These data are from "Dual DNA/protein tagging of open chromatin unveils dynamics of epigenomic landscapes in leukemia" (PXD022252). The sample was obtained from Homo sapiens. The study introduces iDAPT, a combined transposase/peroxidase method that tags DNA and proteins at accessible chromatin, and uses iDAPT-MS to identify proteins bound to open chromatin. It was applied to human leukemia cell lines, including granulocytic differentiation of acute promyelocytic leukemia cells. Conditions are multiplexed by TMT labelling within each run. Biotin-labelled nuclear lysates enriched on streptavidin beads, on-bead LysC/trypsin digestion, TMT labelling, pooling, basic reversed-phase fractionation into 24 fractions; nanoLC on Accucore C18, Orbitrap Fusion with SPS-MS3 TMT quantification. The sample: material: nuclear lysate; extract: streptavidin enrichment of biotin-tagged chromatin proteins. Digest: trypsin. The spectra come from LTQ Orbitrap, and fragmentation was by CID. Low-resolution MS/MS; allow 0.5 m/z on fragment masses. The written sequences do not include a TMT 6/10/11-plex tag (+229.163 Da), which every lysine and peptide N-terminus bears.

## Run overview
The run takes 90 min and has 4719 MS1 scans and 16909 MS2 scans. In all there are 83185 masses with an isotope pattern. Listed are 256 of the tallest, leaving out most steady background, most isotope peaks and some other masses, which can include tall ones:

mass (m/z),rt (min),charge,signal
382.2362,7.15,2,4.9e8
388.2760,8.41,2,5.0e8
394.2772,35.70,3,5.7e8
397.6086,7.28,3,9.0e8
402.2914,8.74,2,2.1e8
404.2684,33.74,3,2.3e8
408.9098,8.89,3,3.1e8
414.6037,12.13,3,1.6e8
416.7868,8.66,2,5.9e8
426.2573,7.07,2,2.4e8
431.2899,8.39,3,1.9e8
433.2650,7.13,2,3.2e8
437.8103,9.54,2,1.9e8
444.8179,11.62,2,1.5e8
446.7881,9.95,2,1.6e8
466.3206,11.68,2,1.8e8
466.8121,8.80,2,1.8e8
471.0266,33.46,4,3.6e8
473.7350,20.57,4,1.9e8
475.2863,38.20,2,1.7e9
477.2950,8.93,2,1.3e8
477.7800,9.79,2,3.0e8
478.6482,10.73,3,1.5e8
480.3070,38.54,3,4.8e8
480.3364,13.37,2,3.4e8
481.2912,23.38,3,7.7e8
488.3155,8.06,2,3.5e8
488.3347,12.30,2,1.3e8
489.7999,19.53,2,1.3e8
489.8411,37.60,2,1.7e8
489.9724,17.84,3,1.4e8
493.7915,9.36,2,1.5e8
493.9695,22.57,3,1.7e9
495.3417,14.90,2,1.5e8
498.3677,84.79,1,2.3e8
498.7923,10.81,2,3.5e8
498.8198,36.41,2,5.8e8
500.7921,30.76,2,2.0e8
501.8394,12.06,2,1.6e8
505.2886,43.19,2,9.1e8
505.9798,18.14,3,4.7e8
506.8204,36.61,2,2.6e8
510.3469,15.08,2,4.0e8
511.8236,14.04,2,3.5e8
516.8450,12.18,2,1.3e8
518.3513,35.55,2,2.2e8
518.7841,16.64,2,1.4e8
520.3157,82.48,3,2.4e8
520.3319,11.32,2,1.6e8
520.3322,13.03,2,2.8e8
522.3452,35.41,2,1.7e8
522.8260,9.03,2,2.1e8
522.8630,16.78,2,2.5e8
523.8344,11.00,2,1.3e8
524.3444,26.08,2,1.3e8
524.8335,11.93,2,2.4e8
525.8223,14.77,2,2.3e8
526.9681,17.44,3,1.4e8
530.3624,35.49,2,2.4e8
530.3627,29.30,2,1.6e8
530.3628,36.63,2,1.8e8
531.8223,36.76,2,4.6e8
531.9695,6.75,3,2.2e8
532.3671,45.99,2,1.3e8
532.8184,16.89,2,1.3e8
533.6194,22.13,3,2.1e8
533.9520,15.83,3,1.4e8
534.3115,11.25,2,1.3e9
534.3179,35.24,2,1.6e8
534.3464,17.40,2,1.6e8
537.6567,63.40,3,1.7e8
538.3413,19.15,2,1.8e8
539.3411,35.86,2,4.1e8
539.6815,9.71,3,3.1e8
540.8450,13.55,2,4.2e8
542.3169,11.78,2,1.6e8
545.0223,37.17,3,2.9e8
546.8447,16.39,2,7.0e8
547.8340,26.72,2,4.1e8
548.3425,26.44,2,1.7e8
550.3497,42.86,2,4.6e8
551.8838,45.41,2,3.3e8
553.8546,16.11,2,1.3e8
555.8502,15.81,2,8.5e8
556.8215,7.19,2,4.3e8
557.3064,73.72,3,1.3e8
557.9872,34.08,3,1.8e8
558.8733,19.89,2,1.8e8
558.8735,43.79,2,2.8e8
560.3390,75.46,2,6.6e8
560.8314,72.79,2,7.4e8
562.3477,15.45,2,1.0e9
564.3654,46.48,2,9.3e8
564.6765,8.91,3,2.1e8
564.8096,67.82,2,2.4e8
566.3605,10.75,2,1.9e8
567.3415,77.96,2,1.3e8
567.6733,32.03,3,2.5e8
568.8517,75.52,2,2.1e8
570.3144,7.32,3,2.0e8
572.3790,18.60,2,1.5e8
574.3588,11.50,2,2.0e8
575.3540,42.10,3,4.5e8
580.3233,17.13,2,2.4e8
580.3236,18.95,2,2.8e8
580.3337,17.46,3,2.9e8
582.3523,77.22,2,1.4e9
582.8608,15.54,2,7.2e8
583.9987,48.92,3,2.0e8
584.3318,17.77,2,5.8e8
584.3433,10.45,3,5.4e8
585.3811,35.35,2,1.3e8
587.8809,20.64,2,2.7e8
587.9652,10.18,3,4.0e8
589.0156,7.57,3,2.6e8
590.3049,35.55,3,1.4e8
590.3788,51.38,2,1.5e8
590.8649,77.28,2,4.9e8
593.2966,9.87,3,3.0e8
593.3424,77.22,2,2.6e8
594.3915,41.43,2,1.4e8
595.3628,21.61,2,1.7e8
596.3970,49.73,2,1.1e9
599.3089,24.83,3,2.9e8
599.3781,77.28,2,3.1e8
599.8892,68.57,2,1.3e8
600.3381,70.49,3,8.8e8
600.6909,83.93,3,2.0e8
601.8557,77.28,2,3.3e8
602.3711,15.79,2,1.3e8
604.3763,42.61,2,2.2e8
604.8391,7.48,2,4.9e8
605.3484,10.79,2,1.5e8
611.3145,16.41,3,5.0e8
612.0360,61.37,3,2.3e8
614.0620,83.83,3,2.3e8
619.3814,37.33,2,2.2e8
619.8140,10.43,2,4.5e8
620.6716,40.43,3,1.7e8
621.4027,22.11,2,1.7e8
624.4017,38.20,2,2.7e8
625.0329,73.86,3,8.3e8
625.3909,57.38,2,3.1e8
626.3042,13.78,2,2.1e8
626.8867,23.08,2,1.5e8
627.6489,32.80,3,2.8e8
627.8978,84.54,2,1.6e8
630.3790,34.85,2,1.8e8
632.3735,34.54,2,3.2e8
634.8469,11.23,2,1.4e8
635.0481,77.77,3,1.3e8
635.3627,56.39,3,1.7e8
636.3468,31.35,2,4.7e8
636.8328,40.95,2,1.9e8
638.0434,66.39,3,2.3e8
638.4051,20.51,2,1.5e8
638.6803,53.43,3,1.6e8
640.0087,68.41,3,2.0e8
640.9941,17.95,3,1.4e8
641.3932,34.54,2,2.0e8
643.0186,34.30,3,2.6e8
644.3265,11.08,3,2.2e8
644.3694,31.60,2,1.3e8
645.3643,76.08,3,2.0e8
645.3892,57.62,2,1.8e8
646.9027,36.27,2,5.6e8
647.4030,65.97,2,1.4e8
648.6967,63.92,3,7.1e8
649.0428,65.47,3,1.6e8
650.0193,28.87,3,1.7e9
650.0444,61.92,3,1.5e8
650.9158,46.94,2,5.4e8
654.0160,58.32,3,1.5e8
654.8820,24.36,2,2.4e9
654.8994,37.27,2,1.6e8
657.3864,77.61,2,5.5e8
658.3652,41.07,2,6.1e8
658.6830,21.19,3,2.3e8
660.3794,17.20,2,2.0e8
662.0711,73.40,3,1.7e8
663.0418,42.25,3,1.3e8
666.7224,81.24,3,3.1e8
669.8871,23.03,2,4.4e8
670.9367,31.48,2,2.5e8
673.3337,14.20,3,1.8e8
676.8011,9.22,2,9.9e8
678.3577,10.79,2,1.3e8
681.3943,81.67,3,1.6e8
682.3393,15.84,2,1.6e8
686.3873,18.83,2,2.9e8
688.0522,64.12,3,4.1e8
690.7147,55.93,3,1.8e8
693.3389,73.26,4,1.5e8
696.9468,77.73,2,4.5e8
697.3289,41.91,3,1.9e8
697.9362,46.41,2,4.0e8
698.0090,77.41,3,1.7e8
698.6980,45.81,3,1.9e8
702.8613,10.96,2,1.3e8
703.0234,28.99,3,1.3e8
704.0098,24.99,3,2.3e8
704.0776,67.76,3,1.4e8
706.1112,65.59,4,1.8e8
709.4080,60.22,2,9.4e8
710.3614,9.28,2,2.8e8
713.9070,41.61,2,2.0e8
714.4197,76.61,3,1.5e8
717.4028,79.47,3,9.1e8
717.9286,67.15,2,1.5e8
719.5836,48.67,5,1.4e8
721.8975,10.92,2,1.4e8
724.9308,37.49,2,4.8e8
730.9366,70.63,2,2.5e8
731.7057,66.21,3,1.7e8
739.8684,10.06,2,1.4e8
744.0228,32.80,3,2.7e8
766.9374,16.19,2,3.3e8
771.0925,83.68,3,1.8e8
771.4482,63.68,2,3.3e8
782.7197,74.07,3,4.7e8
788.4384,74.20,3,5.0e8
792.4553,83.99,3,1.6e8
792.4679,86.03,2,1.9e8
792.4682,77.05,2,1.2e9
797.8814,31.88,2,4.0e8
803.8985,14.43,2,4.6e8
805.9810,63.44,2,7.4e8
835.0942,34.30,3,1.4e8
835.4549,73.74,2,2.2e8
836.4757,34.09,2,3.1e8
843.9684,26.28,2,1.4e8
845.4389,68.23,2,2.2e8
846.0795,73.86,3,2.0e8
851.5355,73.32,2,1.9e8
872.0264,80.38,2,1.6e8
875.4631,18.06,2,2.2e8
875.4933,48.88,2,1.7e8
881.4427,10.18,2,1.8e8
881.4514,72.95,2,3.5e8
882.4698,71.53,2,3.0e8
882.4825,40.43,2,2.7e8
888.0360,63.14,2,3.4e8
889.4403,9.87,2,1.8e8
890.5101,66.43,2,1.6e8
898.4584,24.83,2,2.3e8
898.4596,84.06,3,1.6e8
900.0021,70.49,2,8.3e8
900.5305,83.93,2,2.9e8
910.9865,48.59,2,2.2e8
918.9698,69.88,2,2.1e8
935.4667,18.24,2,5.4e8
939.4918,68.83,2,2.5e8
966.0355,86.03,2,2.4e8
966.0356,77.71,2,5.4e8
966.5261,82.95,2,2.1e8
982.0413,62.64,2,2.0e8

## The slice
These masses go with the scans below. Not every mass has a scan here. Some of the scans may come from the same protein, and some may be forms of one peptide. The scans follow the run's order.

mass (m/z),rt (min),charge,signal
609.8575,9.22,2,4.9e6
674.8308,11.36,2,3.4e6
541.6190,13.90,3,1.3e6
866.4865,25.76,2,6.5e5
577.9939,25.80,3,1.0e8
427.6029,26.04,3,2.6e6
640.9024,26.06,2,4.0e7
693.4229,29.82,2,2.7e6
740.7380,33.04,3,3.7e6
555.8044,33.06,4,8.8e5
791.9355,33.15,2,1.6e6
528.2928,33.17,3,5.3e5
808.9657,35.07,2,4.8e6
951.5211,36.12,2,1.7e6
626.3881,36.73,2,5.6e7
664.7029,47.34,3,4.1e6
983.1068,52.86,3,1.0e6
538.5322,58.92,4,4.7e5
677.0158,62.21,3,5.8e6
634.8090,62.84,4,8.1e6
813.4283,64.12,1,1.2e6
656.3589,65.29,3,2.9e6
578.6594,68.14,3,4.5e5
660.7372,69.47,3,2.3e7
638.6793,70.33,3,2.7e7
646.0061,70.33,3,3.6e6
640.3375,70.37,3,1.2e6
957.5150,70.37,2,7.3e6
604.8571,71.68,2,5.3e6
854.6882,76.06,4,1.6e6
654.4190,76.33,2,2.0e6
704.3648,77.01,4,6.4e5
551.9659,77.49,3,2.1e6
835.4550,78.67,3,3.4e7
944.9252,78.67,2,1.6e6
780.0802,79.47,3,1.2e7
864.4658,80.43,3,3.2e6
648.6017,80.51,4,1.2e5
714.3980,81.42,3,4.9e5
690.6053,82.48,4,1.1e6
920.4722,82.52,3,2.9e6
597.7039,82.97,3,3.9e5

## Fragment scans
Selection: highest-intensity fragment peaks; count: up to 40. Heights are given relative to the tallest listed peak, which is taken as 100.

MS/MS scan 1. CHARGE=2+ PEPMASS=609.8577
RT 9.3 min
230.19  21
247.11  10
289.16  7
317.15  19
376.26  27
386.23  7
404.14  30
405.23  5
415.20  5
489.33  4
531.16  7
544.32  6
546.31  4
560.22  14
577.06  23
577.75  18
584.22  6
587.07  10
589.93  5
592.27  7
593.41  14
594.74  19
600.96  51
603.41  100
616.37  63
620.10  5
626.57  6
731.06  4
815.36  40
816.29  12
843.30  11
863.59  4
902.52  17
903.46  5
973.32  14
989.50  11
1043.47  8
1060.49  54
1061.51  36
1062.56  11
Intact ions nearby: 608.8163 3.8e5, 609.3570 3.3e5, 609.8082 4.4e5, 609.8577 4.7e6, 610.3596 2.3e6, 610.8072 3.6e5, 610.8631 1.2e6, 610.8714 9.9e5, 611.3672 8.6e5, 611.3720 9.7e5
Rank 1: SSPDGGLK
Match confidence: firm, 99%
Source protein: Protein PRRC2A (PRRC2A, P48634)
Marked peaks: a1+ 289.16; b1+ 317.15; y1+ or a2+ 376.26; b2-H2O+ 386.23; b2+ 404.14; b2+ isotope 405.23; y2+ 489.33; y3+ 546.31; parent-H2O++ 600.96; y4+ 603.41; b4+ 616.37; y6+ 815.36; y6+ isotope 816.29; b7+ 843.30; y7+ 902.52; y7+ isotope 903.46

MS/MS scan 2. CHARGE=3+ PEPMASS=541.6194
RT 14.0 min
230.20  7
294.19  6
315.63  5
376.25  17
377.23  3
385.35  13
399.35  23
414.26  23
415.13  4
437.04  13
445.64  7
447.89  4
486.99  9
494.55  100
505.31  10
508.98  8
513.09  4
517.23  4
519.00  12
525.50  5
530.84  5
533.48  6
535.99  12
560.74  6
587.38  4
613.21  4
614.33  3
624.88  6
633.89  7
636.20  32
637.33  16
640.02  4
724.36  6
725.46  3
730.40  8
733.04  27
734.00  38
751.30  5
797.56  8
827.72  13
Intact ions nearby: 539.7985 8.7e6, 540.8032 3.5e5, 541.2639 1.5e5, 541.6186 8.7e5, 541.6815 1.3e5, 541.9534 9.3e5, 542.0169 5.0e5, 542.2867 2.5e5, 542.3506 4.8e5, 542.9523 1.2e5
Rank 1: DRELEDMEK
Match confidence: firm, 99%
Source protein: Centrosomal protein of 290 kDa (CEP290, O15078)
Marked peaks: b3++ 315.63; y1+ or y4++ 376.25; b5++ 437.04; b6++ 494.55; y2+ 505.31; parent-H2O+++ 535.99; b3-NH3+ 613.21; y3+ 636.20; y3+ isotope 637.33; y8++ 640.02; y4+ 751.30

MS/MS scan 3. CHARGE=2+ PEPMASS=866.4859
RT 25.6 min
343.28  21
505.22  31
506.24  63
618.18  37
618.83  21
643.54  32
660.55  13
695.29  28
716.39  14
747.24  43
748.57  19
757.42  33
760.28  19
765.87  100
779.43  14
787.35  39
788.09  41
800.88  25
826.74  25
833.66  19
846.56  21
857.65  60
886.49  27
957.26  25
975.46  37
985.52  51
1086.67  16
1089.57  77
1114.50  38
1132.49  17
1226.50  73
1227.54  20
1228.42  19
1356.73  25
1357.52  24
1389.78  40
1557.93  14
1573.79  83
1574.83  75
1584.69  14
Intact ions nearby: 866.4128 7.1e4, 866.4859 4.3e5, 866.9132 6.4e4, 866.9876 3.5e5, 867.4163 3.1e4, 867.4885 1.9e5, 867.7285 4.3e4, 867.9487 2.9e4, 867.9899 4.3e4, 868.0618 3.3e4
Rank 1: LYHNEVEIEK
Match confidence: firm, 99%
Source protein: Structural maintenance of chromosomes protein 1A (SMC1A, Q14683)
Marked peaks: b1+ 343.28; y2+ 505.22; b2+ 506.24; y3+ 618.18; b3+ 643.54; y9++ 695.29; y4+ 747.24; b4+ 757.42; y5+ 846.56; parent-H2O++ 857.65; b5+ 886.49; y6+ 975.46; b6+ 985.52; y7+ 1089.57; b7+ 1114.50; y8+ 1226.50; b9+ 1356.73; y9+ 1389.78

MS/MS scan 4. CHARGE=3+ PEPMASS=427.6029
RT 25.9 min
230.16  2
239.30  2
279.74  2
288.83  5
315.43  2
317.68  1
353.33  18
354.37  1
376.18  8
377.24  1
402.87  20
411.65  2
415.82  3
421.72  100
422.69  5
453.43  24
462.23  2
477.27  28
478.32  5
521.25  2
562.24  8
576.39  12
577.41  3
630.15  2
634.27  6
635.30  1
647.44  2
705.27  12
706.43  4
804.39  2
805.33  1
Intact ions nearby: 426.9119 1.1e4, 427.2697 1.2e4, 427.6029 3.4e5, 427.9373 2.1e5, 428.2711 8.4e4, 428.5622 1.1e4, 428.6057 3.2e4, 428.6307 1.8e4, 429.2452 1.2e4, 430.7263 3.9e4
Rank 1: YQIAVTK
Match confidence: good, 95%
Source protein: Structural maintenance of chromosomes protein 1A (SMC1A, Q14683) (or a close relative)
Marked peaks: y2++ 239.30; y3++ 288.83; b4++ 353.33; y1+ 376.18; y1+ isotope 377.24; b5++ 402.87; parent-H2O+++ 421.72; b6++ 453.43; y2+ 477.27; y2+ isotope 478.32; b2+ 521.25; y3+ 576.39; y3+ isotope 577.41; b3+ 634.27; b3+ isotope 635.30; y4+ 647.44; b4+ 705.27; b4+ isotope 706.43; b5+ 804.39; b5+ isotope 805.33

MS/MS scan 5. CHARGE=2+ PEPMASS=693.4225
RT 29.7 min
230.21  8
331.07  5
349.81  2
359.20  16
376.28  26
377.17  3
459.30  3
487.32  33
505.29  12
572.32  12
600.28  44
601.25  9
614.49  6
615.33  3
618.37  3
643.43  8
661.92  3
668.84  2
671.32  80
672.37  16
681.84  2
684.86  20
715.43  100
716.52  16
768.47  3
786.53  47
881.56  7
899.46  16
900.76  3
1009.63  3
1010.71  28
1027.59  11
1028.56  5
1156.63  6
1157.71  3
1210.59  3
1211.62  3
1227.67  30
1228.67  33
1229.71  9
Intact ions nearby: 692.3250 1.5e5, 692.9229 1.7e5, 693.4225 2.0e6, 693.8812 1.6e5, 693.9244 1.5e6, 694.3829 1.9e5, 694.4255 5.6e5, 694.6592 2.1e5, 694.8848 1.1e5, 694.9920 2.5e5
Rank 1: EQLAPLEK
Match confidence: firm, 99%
Source protein: Calcium uniporter protein, mitochondrial (MCU, Q8NE86)
Marked peaks: a1+ 331.07; b1+ 359.20; y1+ 376.28; y1+ isotope 377.17; a2+ 459.30; b2+ 487.32; y2+ 505.29; a3+ 572.32; b3+ 600.28; b3+ isotope 601.25; y3+ 618.37; a4+ 643.43; b4+ 671.32; b4+ isotope 672.37; y4+ 715.43; y4+ isotope 716.52; y5+ 786.53; y6+ 899.46; y7-H2O+ 1009.63; b7+ or y7-NH3+ 1010.71; y7+ 1027.59; y7+ isotope 1028.56

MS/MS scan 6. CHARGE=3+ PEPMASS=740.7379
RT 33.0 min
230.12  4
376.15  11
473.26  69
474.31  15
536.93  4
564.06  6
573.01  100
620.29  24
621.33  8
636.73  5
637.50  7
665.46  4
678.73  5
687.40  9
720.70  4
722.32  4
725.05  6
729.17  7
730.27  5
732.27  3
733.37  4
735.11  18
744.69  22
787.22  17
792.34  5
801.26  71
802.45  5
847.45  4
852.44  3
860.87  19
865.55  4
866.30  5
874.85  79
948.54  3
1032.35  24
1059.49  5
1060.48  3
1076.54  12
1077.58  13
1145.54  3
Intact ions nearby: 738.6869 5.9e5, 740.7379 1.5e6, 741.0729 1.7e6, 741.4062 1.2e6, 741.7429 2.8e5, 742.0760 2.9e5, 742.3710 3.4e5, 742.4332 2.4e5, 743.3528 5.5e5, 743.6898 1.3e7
Rank 1: EREQLGSDQTNLFPK
Match confidence: firm, 99%
Source protein: Late secretory pathway protein AVL9 homolog (AVL9, Q8NBF6)
Marked peaks: y1+ 376.15; y2+ 473.26; y2+ isotope 474.31; b8++ 573.01; y3+ 620.29; y3+ isotope 621.33; b9++ 636.73; b10++ 687.40; y11++ 725.05; y4+ 733.37; b11++ 744.69; b12++ 801.26; y5+ 847.45; b13-H2O++ 865.55; b13++ 874.85; y6+ 948.54; y7-NH3+ 1059.49; y7-NH3+ isotope 1060.48; y7+ 1076.54

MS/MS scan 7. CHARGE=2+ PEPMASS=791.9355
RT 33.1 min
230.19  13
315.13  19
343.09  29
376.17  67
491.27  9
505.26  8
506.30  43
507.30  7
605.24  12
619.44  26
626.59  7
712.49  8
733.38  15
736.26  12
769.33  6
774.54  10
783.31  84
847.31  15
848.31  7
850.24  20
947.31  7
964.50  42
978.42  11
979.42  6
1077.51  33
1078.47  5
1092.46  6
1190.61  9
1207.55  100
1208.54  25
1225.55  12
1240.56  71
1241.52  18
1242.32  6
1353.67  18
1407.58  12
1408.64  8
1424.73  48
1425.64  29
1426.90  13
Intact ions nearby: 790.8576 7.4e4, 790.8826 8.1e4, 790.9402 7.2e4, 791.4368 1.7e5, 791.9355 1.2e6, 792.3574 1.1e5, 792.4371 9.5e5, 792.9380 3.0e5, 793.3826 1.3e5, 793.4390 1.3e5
Rank 1: IYINNMNDK
Match confidence: firm, 99%
Source protein: U2 small nuclear ribonucleoprotein B'' (SNRPB2, P08579)
Marked peaks: a1+ 315.13; b1+ 343.09; y1+ 376.17; y2+ 491.27; b2+ 506.30; b2+ isotope 507.30; y3+ 605.24; b3+ 619.44; b4+ 733.38; y4+ 736.26; parent-H2O++ 783.31; b5+ 847.31; b5+ isotope 848.31; y5+ 850.24; y6-NH3+ 947.31; y6+ 964.50; b6+ 978.42; b6+ isotope 979.42; y7+ 1077.51; y7+ isotope 1078.47; b7+ 1092.46; b8+ 1207.55; b8+ isotope 1208.54; y8+ 1240.56; y8+ isotope 1241.52

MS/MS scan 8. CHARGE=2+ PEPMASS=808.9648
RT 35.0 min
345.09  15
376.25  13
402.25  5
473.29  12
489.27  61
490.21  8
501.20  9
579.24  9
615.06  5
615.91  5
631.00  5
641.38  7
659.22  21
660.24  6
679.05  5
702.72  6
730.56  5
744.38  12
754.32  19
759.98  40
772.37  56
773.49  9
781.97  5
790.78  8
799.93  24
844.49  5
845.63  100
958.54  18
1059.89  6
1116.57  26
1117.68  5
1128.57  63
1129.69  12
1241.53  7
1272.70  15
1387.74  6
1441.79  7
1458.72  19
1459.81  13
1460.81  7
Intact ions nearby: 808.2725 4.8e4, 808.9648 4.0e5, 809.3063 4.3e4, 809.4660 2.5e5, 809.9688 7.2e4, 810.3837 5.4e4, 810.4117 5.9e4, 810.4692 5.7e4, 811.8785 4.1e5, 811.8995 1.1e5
Rank 1: DGVGTLPGSDLK
Match confidence: firm, 99%
Source protein: Lethal(3)malignant brain tumor-like protein 3 (L3MBTL3, Q96JM7)
Marked peaks: b1+ 345.09; y1+ 376.25; b2+ 402.25; a3+ 473.29; y2+ 489.27; y2+ isotope 490.21; b3+ 501.20; b5-H2O+ 641.38; b5+ 659.22; b5+ isotope 660.24; a6+ 744.38; b6-H2O+ 754.32; b6+ 772.37; b6+ isotope 773.49; parent-H2O++ 799.93; y6+ 845.63; y7+ 958.54; y9+ 1116.57; y9+ isotope 1117.68; b10+ 1128.57; b10+ isotope 1129.69; b11+ 1241.53; y11+ 1272.70

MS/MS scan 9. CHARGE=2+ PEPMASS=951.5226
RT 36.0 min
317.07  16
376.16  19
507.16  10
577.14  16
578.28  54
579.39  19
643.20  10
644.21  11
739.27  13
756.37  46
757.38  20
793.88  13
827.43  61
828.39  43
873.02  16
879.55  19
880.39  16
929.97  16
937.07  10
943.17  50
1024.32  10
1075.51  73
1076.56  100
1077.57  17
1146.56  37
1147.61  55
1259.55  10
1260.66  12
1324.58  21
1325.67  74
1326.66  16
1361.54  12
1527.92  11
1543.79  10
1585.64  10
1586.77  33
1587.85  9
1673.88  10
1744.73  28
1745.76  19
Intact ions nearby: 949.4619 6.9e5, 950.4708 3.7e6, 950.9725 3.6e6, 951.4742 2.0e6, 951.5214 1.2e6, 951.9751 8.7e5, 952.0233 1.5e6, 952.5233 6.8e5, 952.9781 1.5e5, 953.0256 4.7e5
Rank 1: SPQTLAPVGEDAMK
Match confidence: firm, 99%
Source protein: Symplekin (SYMPK, Q92797)
Marked peaks: b1+ 317.07; y1+ 376.16; y2+ 507.16; y3+ 578.28; y3+ isotope 579.39; b4+ 643.20; b5-NH3+ 739.27; b5+ 756.37; b5+ isotope 757.38; y13++ 793.88; b6+ 827.43; y6+ 879.55; y8+ 1075.51; y9+ 1146.56; y10+ 1259.55; b11+ 1324.58; y13+ 1585.64

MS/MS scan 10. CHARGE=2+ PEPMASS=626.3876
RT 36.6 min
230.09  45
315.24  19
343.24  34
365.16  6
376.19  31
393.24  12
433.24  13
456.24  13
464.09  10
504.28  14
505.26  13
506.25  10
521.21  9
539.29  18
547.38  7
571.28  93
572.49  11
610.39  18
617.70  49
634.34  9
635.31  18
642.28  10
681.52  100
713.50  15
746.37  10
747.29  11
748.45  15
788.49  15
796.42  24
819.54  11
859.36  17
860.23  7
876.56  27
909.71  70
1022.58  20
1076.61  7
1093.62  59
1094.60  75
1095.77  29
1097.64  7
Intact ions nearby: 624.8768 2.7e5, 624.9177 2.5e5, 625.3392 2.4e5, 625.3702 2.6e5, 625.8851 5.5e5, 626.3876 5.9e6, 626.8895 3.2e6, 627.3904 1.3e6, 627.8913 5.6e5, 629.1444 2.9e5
Rank 1: LLDAAYK
Match confidence: good, 90%
Source protein: Plexin-A1 (PLXNA1, Q9UIW2)
Marked peaks: a1+ 315.24; b1+ 343.24; y1+ 376.19; b2+ 456.24; y2-H2O+ 521.21; y2+ 539.29; b3+ 571.28; y3+ 610.39; parent-H2O++ 617.70; b4+ 642.28; y4+ 681.52; b5+ 713.50; y5+ 796.42; b6+ 876.56; y6+ 909.71

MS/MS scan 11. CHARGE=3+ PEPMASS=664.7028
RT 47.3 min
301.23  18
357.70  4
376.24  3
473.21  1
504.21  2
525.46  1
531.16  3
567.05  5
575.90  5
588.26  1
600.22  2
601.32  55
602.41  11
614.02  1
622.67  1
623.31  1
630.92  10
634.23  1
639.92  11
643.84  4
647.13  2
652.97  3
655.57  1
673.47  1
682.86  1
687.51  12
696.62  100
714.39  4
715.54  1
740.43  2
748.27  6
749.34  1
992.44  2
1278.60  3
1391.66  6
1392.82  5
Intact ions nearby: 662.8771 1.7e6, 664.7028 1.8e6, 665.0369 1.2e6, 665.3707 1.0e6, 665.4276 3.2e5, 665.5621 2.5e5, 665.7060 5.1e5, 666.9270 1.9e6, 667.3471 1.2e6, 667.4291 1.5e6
Rank 1: TGQMTPFGTQIPQK
Match confidence: firm, 99%
Source protein: DNA excision repair protein ERCC-6 (ERCC6, Q03468)
Marked peaks: y3++ 301.23; y4++ 357.70; y1+ 376.24; b9++ 575.90; y3+ 601.32; y3+ isotope 602.41; b10-H2O++ 630.92; b10++ 639.92; b11-H2O++ 687.51; b11++ 696.62; y4+ 714.39; y4+ isotope 715.54; b5+ 748.27; b5+ isotope 749.34; b7+ 992.44; b10+ 1278.60; b11+ 1391.66; b11+ isotope 1392.82

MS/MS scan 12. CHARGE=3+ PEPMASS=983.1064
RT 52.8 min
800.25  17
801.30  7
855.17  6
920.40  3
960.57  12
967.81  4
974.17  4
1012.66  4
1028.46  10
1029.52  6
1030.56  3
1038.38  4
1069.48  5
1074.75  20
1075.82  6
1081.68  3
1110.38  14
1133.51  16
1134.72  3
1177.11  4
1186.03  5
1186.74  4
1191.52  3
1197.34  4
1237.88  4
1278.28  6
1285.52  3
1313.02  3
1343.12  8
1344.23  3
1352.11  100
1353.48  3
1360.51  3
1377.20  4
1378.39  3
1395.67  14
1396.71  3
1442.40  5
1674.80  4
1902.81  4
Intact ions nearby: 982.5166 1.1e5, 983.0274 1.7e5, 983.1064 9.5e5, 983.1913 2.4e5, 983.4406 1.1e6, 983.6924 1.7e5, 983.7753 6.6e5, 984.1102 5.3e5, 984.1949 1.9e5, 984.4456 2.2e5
Rank 1: YYEDLDEVSSTSSVSQSLESEDAR and a sodium ion in place of a proton (+21.982 Da), position not fixed by the fragments
Match confidence: tentative, 40%
Source protein: Nuclear pore complex protein Nup214 (NUP214, P35658), if the peptide is right
Marked peaks: b4+ 800.25; b4+ isotope 801.30; y18++ 960.57; b6+ 1028.46; b6+ isotope 1029.52; y9-H2O+ 1038.38; y20++ 1074.75; b18++ 1110.38; b19-H2O++ 1177.11; b19++ 1186.03; y23++ 1278.28; y18-NH3+ 1902.81

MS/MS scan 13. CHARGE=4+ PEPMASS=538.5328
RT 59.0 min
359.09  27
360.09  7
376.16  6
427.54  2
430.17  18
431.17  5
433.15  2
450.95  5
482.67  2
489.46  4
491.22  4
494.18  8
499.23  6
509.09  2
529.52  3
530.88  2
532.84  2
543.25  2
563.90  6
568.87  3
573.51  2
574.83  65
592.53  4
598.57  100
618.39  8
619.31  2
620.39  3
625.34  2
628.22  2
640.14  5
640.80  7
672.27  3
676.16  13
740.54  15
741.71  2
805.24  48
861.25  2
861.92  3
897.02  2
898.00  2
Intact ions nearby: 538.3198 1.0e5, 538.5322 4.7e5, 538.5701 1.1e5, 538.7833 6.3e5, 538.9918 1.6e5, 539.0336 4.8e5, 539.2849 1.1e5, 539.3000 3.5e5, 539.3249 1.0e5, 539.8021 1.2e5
Rank 1: ADEHILELEAEELAPSR
Match confidence: good, 90%
Source protein: Exocyst complex component 3-like protein 2 (EXOC3L2, Q2M3D2)
Marked peaks: y3+ 359.09; y3+ isotope 360.09; y4+ 430.17; y4+ isotope 431.17; y5+ 543.25; y6+ 672.27; b10++ 676.16; b11++ 740.54; b12++ 805.24; b14++ 897.02

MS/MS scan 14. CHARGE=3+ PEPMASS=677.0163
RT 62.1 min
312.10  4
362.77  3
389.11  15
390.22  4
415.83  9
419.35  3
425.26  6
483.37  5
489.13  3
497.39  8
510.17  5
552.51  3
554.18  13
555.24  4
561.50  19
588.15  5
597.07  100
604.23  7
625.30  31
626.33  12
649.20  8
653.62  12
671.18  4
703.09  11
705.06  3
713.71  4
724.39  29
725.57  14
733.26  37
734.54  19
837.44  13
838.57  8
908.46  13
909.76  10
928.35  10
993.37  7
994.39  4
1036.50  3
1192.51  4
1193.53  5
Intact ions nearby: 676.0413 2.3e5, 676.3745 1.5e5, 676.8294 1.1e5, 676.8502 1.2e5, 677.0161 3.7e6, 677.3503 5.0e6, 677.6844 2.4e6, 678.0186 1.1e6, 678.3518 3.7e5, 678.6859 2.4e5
Rank 1: MQDEPYQALVAELHR
Match confidence: firm, 99%
Source protein: Exocyst complex component 3-like protein 2 (EXOC3L2, Q2M3D2)
Marked peaks: y2+ 312.10; y6++ 362.77; b5++ 415.83; y7++ 419.35; y3+ 425.26; b2+ 489.13; y4+ 554.18; y4+ isotope 555.24; b7++ 561.50; b8++ 597.07; b3+ 604.23; y5+ 625.30; y5+ isotope 626.33; y11++ 649.20; b9++ 653.62; parent-H2O+++ 671.18; b10++ 703.09; y6+ 724.39; y6+ isotope 725.57; b4+ 733.26; y7+ 837.44; y7+ isotope 838.57; y8+ 908.46; b14++ 928.35; b6+ 993.37; b6+ isotope 994.39; y9+ 1036.50; b8+ 1192.51

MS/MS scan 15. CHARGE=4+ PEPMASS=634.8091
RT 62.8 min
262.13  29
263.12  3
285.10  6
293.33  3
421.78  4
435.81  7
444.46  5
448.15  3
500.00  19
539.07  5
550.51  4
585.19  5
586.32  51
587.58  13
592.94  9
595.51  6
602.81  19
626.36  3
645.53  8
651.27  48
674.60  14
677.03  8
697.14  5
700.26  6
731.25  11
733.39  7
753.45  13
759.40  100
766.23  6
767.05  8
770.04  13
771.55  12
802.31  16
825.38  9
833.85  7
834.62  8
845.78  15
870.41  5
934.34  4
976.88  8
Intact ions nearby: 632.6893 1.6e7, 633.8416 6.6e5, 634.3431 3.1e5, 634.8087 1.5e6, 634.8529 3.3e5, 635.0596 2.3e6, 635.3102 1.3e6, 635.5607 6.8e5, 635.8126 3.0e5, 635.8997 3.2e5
Rank 1: LQDFHQWYLAAYADHADSR
Match confidence: firm, 99%
Source protein: Condensin-2 complex subunit H2 (NCAPH2, Q6IBW4)
Marked peaks: y2+ 262.13; y5++ 293.33; b5++ 435.81; y4+ 448.15; b6++ 500.00; y10++ 539.07; y5+ 585.19; b3+ 586.32; b7++ 592.94; y11++ 595.51; y16+++ 651.27; b8++ 674.60; y12++ 677.03; y6+ 700.26; b9++ 731.25; b4+ 733.39; b17+++ 759.40; y13++ 770.04; y7+ 771.55; b11++ 802.31; y14-NH3++ or y14-H2O++ 825.38; y14++ 833.85; b5+ 870.41; y8+ 934.34

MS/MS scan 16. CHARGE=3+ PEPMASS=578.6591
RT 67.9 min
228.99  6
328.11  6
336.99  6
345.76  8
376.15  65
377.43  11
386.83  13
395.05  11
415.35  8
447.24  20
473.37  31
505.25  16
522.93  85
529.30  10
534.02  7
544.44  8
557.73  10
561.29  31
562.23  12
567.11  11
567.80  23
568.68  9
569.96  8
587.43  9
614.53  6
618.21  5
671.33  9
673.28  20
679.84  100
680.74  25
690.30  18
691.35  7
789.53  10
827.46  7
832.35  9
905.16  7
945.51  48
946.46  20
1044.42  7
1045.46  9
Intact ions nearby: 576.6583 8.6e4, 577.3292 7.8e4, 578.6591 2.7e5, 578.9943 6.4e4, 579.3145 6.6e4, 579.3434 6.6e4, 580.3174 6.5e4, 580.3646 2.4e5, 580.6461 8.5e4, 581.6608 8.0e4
Rank 1: MIWDGIVENAK
Match confidence: firm, 99%
Source protein: Ubiquitin-protein ligase E3B (UBE3B, Q7Z3V4)
Marked peaks: y4++ 345.76; y1+ 376.15; y5++ 395.05; y2+ 447.24; b6++ 473.37; b7++ 522.93; y3+ 561.29; y3+ isotope 562.23; b8++ 587.43; b10-H2O++ or b10-NH3++ 671.33; y4-NH3+ 673.28; b10++ 679.84; y4+ 690.30; y4+ isotope 691.35; y5+ 789.53; b5+ 832.35; b6+ 945.51; b6+ isotope 946.46; b7+ 1044.42

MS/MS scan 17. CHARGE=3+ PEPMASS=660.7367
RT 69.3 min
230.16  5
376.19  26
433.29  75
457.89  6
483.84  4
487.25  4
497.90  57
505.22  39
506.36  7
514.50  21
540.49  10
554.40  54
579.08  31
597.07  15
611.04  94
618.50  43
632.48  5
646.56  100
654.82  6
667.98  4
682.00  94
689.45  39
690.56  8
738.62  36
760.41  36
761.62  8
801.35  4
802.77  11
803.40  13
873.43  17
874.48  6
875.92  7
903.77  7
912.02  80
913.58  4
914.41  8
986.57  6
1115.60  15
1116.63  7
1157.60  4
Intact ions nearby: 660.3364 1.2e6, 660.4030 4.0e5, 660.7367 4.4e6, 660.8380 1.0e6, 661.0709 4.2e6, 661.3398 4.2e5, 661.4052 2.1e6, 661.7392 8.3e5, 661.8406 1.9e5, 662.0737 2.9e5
Rank 1: YKDEILAALEK
Match confidence: firm, 99%
Source protein: Plexin-A1 (PLXNA1, Q9UIW2)
Marked peaks: y1+ 376.19; b3++ 433.29; y2-H2O+ 487.25; b4++ 497.90; y2+ 505.22; y2+ isotope 506.36; b5++ 554.40; b6++ 611.04; y3+ 618.50; b7++ 646.56; parent-H2O+++ 654.82; b8++ 682.00; y4+ 689.45; y4+ isotope 690.56; b9++ 738.62; y5+ 760.41; b10++ 803.40; y6+ 873.43; y6+ isotope 874.48; y7+ 986.57; y8+ 1115.60; y8+ isotope 1116.63

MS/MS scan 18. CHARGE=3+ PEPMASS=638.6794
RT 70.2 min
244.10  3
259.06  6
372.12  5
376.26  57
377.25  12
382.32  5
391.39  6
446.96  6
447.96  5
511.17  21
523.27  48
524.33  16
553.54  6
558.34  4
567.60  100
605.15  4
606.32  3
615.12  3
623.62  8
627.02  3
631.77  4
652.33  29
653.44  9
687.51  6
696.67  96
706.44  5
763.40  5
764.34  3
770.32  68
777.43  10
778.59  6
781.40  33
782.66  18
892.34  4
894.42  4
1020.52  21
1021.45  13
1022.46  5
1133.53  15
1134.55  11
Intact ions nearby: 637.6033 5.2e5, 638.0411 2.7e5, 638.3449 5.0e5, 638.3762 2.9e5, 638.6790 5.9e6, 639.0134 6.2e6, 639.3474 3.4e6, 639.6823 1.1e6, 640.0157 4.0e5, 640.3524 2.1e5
Rank 1: IDFTADQIEEFK
Match confidence: firm, 99%
Source protein: Myosin light chain 4 (MYL4, P12829)
Marked peaks: y1+ 376.26; y1+ isotope 377.25; y4++ 391.39; b6++ 446.96; b7++ 511.17; y2+ 523.27; y2+ isotope 524.33; b8-H2O++ 558.34; b8++ 567.60; b9++ 631.77; y3+ 652.33; y3+ isotope 653.44; b10-H2O++ 687.51; b10++ 696.67; b4+ 706.44; y4-H2O+ 763.40; b11++ 770.32; b5+ 777.43; b5+ isotope 778.59; y4+ 781.40; b6+ 892.34; y5+ 894.42; b7+ 1020.52; b7+ isotope 1021.45; b8+ 1133.53; b8+ isotope 1134.55

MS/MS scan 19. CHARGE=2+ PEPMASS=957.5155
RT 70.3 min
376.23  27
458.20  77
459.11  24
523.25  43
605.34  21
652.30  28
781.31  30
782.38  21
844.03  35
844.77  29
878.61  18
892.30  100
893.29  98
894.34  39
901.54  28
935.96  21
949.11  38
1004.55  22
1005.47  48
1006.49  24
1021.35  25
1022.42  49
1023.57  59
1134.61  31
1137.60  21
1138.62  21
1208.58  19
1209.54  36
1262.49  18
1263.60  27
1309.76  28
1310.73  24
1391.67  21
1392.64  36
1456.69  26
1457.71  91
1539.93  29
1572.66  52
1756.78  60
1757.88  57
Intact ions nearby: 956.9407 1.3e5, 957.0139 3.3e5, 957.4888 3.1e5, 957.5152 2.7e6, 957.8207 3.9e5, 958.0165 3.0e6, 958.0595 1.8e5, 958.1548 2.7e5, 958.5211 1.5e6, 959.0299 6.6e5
Same neutral mass as scan 18, in a different charge state and at about the same time. Recurring here: scan 18's b6+, y1+, y2+, y3+ and y4+.
Rank 1: IDFTADQIEEFK
Match confidence: firm, 99%
Source protein: Myosin light chain 4 (MYL4, P12829)
Marked peaks: y1+ 376.23; b2+ 458.20; b2+ isotope 459.11; y2+ 523.25; b3+ 605.34; y3+ 652.30; y4+ 781.31; b6+ 892.30; y6-H2O+ 1004.55; y6-NH3+ 1005.47; y6-NH3+ isotope 1006.49; y6+ 1022.42; y7+ 1137.60; y8+ 1208.58; b9+ 1262.49; y9+ 1309.76; y9+ isotope 1310.73; b10+ 1391.67; y10+ 1456.69

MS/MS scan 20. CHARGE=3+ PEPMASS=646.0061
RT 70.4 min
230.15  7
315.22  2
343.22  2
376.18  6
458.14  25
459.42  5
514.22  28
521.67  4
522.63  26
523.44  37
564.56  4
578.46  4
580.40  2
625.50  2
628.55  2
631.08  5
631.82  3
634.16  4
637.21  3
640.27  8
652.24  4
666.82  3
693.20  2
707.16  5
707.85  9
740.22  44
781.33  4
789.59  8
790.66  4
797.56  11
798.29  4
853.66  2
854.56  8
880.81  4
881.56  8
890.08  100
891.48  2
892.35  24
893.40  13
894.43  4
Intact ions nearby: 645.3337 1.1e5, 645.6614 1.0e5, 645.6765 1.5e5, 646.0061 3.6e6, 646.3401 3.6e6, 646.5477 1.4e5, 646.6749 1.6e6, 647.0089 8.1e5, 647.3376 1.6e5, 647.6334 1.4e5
Rank 1: no reliable match

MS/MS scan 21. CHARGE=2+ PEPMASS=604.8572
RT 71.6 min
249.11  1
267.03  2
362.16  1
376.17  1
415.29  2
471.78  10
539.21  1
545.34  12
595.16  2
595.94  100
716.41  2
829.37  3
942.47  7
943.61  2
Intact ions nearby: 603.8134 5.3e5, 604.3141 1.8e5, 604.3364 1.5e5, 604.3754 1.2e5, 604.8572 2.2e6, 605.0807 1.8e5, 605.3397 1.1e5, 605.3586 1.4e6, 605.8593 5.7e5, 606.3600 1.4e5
Rank 1: no reliable match

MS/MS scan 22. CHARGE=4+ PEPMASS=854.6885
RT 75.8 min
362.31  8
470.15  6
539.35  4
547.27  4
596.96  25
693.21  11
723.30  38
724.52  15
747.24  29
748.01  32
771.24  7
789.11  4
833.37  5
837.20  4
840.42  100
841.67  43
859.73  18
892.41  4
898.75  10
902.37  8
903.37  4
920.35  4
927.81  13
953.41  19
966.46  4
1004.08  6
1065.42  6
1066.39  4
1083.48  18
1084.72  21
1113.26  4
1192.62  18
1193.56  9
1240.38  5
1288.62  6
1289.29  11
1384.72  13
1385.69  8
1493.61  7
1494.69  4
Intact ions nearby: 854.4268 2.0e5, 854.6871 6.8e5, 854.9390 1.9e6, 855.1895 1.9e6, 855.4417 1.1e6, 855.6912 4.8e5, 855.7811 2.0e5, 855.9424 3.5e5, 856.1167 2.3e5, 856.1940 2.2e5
Rank 1: SETPPVPPPPPYLASYPGFPEN(+0.98)GAPGPPISR
Match confidence: tentative, 55%
Source protein: Protein PRRC2A (PRRC2A, P48634), if the peptide is right
Marked peaks: y7++ 362.31; b3+ 547.27; y12++ 596.96; y7+ 723.30; y15++ 747.24; y9-H2O+ 833.37; b6+ 840.42; b16-H2O++ or b16-NH3++ 953.41; y10+ 966.46; y12+ 1192.62; y12+ isotope 1193.56; y24++ 1240.38; y25++ 1288.62; y15+ 1493.61; y15+ isotope 1494.69

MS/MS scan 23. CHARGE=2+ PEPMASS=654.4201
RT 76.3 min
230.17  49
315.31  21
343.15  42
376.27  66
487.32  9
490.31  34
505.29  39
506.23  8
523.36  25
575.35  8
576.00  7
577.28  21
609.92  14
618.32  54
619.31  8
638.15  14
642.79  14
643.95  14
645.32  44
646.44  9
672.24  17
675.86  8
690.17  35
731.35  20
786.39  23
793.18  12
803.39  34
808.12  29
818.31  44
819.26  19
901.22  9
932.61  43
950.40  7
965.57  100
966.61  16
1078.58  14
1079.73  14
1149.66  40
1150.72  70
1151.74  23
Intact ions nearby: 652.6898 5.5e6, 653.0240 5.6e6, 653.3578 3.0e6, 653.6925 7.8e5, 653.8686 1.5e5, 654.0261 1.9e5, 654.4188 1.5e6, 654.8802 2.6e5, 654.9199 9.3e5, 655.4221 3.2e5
Rank 1: IFSLLEK
Match confidence: firm, 99%
Source protein: WD repeat-containing protein 19 (WDR19, Q8NEZ3)
Marked peaks: a1+ 315.31; b1+ 343.15; y1+ 376.27; y2-H2O+ 487.32; b2+ 490.31; y2+ 505.29; y2+ isotope 506.23; b3+ 577.28; y3+ 618.32; y3+ isotope 619.31; parent-H2O++ 645.32; b4-H2O+ 672.24; b4+ 690.17; y4+ 731.35; b5+ 803.39; y5+ 818.31; y5+ isotope 819.26; b6+ 932.61; y6+ 965.57; y6+ isotope 966.61

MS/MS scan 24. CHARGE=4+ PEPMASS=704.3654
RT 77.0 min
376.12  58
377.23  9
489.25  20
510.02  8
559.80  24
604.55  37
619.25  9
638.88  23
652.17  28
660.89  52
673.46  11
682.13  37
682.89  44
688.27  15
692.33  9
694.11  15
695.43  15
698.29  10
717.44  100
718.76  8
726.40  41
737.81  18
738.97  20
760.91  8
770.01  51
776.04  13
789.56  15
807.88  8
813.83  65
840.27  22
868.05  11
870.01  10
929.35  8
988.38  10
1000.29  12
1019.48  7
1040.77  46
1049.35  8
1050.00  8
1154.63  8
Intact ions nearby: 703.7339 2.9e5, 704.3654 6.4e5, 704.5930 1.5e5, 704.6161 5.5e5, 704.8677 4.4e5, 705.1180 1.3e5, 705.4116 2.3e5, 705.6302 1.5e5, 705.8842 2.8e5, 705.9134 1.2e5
Rank 1: WGGQEYSVTTLSEDDTVLDLK
Match confidence: good, 90%
Source protein: Ubiquitin-like domain-containing CTD phosphatase 1 (UBLCP1, Q8WVY7)
Marked peaks: y1+ 376.12; y1+ isotope 377.23; y2+ 489.25; y3+ 604.55; b9++ 619.25; y9++ 638.88; b10-H2O++ 660.89; y10-H2O++ 673.46; y10++ 682.13; y4+ 717.44; b11++ 726.40; y11++ 738.97; b12-H2O++ 760.91; b12++ 770.01; y12++ 789.56; y13++ 840.27; b16++ 1000.29; b7-H2O+ 1019.48; b17-H2O++ 1040.77; b17++ 1049.35; b19-H2O++ 1154.63

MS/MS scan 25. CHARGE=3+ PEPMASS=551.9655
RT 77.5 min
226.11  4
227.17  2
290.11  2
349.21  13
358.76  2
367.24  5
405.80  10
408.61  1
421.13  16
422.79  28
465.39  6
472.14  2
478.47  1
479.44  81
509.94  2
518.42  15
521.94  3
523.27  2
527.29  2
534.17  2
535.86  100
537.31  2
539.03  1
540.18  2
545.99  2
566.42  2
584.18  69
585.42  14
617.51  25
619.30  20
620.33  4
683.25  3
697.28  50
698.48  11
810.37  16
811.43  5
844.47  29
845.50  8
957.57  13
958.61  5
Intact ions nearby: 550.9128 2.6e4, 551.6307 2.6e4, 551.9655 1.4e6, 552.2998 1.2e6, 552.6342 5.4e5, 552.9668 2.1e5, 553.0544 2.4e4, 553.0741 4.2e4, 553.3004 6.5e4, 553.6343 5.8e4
Rank 1: LEFPQIIYMDR
Match confidence: firm, 99%
Source protein: Ubiquitin carboxyl-terminal hydrolase 28 (USP28, Q96RU2)
Marked peaks: y2+ 290.11; y5++ 349.21; b4++ 358.76; y6++ 405.80; y3+ 421.13; b5++ 422.79; b6++ 479.44; y8++ 518.42; b7++ 535.86; y4+ 584.18; b8++ 617.51; b3+ 619.30; b3+ isotope 620.33; y5+ 697.28; y6+ 810.37; y6+ isotope 811.43; b5+ 844.47; b5+ isotope 845.50; b6+ 957.57; b6+ isotope 958.61

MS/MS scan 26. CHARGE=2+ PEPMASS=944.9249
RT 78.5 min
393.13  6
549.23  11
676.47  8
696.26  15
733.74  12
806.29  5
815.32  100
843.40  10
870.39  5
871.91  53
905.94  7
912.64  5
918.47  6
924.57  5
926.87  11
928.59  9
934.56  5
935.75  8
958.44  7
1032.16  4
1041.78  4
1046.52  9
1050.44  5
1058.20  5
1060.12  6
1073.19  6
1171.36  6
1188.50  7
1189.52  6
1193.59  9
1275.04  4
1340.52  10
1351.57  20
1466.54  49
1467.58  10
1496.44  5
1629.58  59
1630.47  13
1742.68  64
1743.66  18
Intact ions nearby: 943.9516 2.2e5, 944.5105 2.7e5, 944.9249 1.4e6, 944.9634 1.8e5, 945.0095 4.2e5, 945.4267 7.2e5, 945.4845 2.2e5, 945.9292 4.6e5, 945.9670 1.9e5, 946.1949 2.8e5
Rank 1: YGVFFDDDYDYLQ
Match confidence: firm, 99%
Source protein: Protein LTV1 homolog (LTV1, Q96GA3)
Marked peaks: b1+ 393.13; b3+ 549.23; b4+ 696.26; a5+ 815.32; b5+ 843.40; parent-H2O++ 935.75; b6+ 958.44; y8+ 1046.52; b8+ 1188.50; b8+ isotope 1189.52; y9+ 1193.59; y10+ 1340.52; b9+ 1351.57; b10+ 1466.54; b10+ isotope 1467.58; y12+ 1496.44; b11+ 1629.58; b11+ isotope 1630.47; b12+ 1742.68; b12+ isotope 1743.66

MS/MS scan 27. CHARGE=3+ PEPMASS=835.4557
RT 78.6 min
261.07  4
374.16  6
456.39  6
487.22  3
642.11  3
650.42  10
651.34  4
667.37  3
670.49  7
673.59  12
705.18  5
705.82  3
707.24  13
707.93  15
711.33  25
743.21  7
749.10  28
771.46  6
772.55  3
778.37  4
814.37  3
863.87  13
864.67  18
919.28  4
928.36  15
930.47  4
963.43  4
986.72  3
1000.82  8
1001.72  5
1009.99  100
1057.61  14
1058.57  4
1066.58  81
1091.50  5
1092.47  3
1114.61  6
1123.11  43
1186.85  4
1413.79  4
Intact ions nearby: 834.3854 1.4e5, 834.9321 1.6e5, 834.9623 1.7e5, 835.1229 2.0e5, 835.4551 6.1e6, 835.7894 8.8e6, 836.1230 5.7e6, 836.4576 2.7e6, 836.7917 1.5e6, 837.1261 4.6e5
Rank 1: IITITGTQDQIQNAQYLLQN
Match confidence: good, 90%
Source protein: Heterogeneous nuclear ribonucleoprotein K (HNRNPK, P61978)
Marked peaks: y2+ 261.07; y3+ 374.16; b2+ 456.39; y4+ 487.22; y5+ 650.42; y5+ isotope 651.34; b4+ 670.49; b11++ 707.24; b5+ 771.46; b5+ isotope 772.55; y6+ 778.37; b14++ 863.87; b15++ 928.36; y8+ 963.43; b16++ 1009.99; b8+ 1057.61; b8+ isotope 1058.57; y9+ 1091.50; y9+ isotope 1092.47; b18++ 1123.11; b19++ 1186.85; b11+ 1413.79

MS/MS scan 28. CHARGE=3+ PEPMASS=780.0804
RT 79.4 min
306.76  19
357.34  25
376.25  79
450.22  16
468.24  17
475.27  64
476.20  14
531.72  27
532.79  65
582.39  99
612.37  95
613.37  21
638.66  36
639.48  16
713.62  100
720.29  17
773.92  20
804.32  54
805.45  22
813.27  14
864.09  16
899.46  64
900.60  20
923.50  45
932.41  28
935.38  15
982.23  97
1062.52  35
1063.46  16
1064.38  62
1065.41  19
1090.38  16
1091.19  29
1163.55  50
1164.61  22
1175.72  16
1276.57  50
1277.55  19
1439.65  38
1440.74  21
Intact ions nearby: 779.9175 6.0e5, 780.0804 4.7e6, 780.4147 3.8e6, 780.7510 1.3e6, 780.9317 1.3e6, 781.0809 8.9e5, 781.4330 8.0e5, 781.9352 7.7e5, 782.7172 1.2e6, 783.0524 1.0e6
Rank 1: GPSFADMEVLYWTHVK
Match confidence: firm, 99%
Source protein: Condensin-2 complex subunit H2 (NCAPH2, Q6IBW4)
Marked peaks: y3++ 306.76; y4++ 357.34; y1+ 376.25; y5++ 450.22; y2+ 475.27; y2+ isotope 476.20; y6++ 531.72; b8++ 532.79; b9++ 582.39; y3+ 612.37; y3+ isotope 613.37; b10++ 638.66; b11++ 720.29; parent-H2O+++ 773.92; b6+ 804.32; b6+ isotope 805.45; b12++ 813.27; b13++ 864.09; y5+ 899.46; y5+ isotope 900.60; b14-H2O++ 923.50; b14++ 932.41; b7+ 935.38; b15++ 982.23; y6+ 1062.52; y6+ isotope 1063.46; b8+ 1064.38; b8+ isotope 1065.41; b9+ 1163.55; b9+ isotope 1164.61; y7+ 1175.72; b10+ 1276.57; b10+ isotope 1277.55; b11+ 1439.65; b11+ isotope 1440.74

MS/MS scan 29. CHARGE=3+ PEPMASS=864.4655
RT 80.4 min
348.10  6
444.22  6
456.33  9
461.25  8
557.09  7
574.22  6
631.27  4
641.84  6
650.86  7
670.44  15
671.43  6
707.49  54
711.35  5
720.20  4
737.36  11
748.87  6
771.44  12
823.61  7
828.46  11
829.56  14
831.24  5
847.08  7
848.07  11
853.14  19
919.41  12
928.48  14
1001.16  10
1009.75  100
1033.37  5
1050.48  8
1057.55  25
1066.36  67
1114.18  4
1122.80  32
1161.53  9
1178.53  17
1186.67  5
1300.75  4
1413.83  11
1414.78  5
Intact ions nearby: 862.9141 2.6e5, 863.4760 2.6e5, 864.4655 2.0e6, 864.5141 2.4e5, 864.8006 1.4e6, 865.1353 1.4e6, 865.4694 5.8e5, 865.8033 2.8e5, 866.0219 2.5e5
Compared with scan 27, the neutral mass is about 87.03 Da heavier. The peaks in common include that scan's b4+, b8+, b11+, b11++, b15++, b16++, b18++ and b19++. Moved by the same mass: that scan's y2+ to 348.10 (y3+ here), y3+ to 461.25 (y4+ here), y4+ to 574.22 (y5+ here), y5+ to 737.36 (y6+ here), y8+ to 1050.48 (y9+ here).
Rank 1: IITITGTQDQIQNAQYLLQNS
Match confidence: firm, 99%
Source protein: Heterogeneous nuclear ribonucleoprotein K (HNRNPK, P61978)
Marked peaks: y3+ 348.10; y4-NH3+ 444.22; b2+ 456.33; y4+ 461.25; y5+ 574.22; b10-H2O++ 641.84; b10++ 650.86; b4+ 670.44; b4+ isotope 671.43; b11++ 707.49; y6+ 737.36; b5+ or b12++ 771.44; b6+ or b13++ 828.46; y8-NH3+ 919.41; b15++ 928.48; b16++ 1009.75; y9-NH3+ 1033.37; y9+ 1050.48; b8+ 1057.55; b17++ 1066.36; b18++ 1122.80; y10-NH3+ 1161.53; y10+ 1178.53; b19++ 1186.67; b10+ 1300.75; b11+ 1413.83; b11+ isotope 1414.78

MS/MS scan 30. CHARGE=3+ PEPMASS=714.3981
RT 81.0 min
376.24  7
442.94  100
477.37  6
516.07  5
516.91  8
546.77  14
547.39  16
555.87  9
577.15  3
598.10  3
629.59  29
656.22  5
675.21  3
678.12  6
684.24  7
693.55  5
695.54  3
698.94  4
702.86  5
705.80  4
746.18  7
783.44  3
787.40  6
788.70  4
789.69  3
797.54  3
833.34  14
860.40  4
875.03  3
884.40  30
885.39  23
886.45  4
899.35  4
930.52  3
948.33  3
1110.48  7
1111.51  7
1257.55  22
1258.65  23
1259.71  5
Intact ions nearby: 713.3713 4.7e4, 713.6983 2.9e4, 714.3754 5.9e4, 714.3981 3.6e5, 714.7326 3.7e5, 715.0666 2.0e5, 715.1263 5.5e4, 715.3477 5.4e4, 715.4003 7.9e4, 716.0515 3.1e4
Rank 1: AYLPWSYFPPNVTK
Match confidence: firm, 99%
Source protein: UPF0462 protein C4orf33 (C4orf33, Q8N1A6)
Marked peaks: y1+ 376.24; y6++ 442.94; y2+ 477.37; b7-H2O++ 546.77; b7++ 555.87; b3+ 577.15; b8++ 629.59; b4-H2O+ 656.22; y5+ 787.40; b12++ 833.34; b5+ 860.40; y6+ 884.40; b7+ 1110.48; b8+ 1257.55

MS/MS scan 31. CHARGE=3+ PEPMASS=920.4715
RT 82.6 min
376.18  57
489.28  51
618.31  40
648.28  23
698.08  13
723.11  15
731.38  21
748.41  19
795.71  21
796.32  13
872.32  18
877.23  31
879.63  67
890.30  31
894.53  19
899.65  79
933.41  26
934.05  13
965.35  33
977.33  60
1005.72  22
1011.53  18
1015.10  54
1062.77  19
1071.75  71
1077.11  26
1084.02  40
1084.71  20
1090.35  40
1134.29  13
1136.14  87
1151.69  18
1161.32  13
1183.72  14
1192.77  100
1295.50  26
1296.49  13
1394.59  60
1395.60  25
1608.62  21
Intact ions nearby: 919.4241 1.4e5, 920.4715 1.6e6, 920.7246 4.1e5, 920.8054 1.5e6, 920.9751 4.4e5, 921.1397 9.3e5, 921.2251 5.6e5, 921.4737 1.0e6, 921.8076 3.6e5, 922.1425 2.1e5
Rank 1: SMDSSDLSDGAVTLQEYLELK
Match confidence: good, 90%
Source protein: ARF GTPase-activating protein GIT1 (GIT1, Q9Y2X7)
Marked peaks: y1+ 376.18; y2+ 489.28; y3+ 618.31; b11++ 648.28; b12++ 698.08; y4+ 731.38; b13++ 748.41; b14-H2O++ 795.71; y5+ 894.53; b16++ 933.41; b7+ 965.35; b17++ 1015.10; b18++ 1071.75; b19++ 1136.14; y7+ 1151.69; b20-H2O++ 1183.72; b20++ 1192.77; b11+ 1295.50; b11+ isotope 1296.49; b12+ 1394.59; b12+ isotope 1395.60; b14+ 1608.62

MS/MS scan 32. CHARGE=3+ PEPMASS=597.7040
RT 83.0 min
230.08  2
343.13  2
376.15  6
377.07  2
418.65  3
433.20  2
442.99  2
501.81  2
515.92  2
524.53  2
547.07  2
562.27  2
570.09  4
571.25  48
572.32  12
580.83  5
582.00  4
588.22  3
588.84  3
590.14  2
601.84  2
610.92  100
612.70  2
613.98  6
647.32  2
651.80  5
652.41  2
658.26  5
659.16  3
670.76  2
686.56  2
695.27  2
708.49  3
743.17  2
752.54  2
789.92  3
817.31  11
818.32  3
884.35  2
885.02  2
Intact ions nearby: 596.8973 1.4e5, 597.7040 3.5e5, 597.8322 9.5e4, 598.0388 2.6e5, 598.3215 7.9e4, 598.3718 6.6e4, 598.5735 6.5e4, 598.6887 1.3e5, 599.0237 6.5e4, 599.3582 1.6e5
Rank 1: unknown

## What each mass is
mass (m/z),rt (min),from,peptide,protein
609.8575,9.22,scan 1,SSPDGGLK,PRRC2A
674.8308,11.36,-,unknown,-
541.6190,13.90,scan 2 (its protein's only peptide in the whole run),DRELEDMEK,CEP290 (rests on one peptide)
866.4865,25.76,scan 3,LYHNEVEIEK,SMC1A
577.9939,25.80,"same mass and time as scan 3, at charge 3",LYHNEVEIEK,SMC1A
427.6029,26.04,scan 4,YQIAVTK,SMC1A (or a close relative)
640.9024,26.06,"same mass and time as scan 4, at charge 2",YQIAVTK,SMC1A (or a close relative)
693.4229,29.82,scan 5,EQLAPLEK,MCU
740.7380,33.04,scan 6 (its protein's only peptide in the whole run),EREQLGSDQTNLFPK,AVL9 (rests on one peptide)
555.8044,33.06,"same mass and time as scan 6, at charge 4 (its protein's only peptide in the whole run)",EREQLGSDQTNLFPK,AVL9 (rests on one peptide)
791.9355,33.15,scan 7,IYINNMNDK,SNRPB2
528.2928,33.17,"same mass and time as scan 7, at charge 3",IYINNMNDK,SNRPB2
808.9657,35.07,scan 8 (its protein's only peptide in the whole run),DGVGTLPGSDLK,L3MBTL3 (rests on one peptide)
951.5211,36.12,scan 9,SPQTLAPVGEDAMK,SYMPK
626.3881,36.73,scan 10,LLDAAYK,PLXNA1
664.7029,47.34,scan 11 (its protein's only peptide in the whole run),TGQMTPFGTQIPQK,ERCC6 (rests on one peptide)
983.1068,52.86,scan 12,YYEDLDEVSSTSSVSQSLESEDAR + a sodium ion in place of a proton (+21.982 Da) (site open) (only a guess),"NUP214, if the peptide is right"
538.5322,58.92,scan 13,ADEHILELEAEELAPSR,EXOC3L2
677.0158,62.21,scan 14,MQDEPYQALVAELHR,EXOC3L2
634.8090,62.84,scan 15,LQDFHQWYLAAYADHADSR,NCAPH2
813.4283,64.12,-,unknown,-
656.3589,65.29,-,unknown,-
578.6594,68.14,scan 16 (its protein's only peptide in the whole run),MIWDGIVENAK,UBE3B (rests on one peptide)
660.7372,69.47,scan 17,YKDEILAALEK,PLXNA1
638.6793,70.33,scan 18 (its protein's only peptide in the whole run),IDFTADQIEEFK,MYL4 (rests on one peptide)
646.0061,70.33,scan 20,unknown,-
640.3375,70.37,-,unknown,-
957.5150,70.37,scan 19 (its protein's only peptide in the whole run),IDFTADQIEEFK,MYL4 (rests on one peptide)
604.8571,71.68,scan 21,unknown,-
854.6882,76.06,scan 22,SETPPVPPPPPYLASYPGFPEN(+0.98)GAPGPPISR (uncertain),"PRRC2A, if the peptide is right"
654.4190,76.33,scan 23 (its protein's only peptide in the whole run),IFSLLEK,WDR19 (rests on one peptide)
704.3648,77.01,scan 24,WGGQEYSVTTLSEDDTVLDLK,UBLCP1
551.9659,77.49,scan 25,LEFPQIIYMDR,USP28
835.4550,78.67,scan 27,IITITGTQDQIQNAQYLLQN,HNRNPK
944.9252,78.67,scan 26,YGVFFDDDYDYLQ,LTV1
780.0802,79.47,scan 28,GPSFADMEVLYWTHVK,NCAPH2
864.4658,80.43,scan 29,IITITGTQDQIQNAQYLLQNS,HNRNPK
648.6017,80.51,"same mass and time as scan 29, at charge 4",IITITGTQDQIQNAQYLLQNS,HNRNPK
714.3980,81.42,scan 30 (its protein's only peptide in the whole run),AYLPWSYFPPNVTK,C4orf33 (rests on one peptide)
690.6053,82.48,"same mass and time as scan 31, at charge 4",SMDSSDLSDGAVTLQEYLELK,GIT1
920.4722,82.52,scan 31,SMDSSDLSDGAVTLQEYLELK,GIT1
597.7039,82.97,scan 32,unknown,-

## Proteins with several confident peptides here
- Scans 3 and 4: 2 peptides of Structural maintenance of chromosomes protein 1A (SMC1A, Q14683). These scans cover residues 228-237 and 530-536 of its 1233 residues. 1 of the peptides could also come from a close relative.
- Scans 10 and 17: 2 peptides of Plexin-A1 (PLXNA1, Q9UIW2). These scans cover residues 1535-1541 and 1862-1872 of its 1896 residues.
- Scans 13 and 14: 2 peptides of Exocyst complex component 3-like protein 2 (EXOC3L2, Q2M3D2). These scans cover residues 190-206 and 608-622 of its 802 residues.
- Scans 15 and 28: 2 peptides of Condensin-2 complex subunit H2 (NCAPH2, Q6IBW4). These scans cover residues 359-377 and 383-398 of its 605 residues.
- Scans 27 and 29: 2 peptides of Heterogeneous nuclear ribonucleoprotein K (HNRNPK, P61978). These scans cover residues 434-454 of its 463 residues.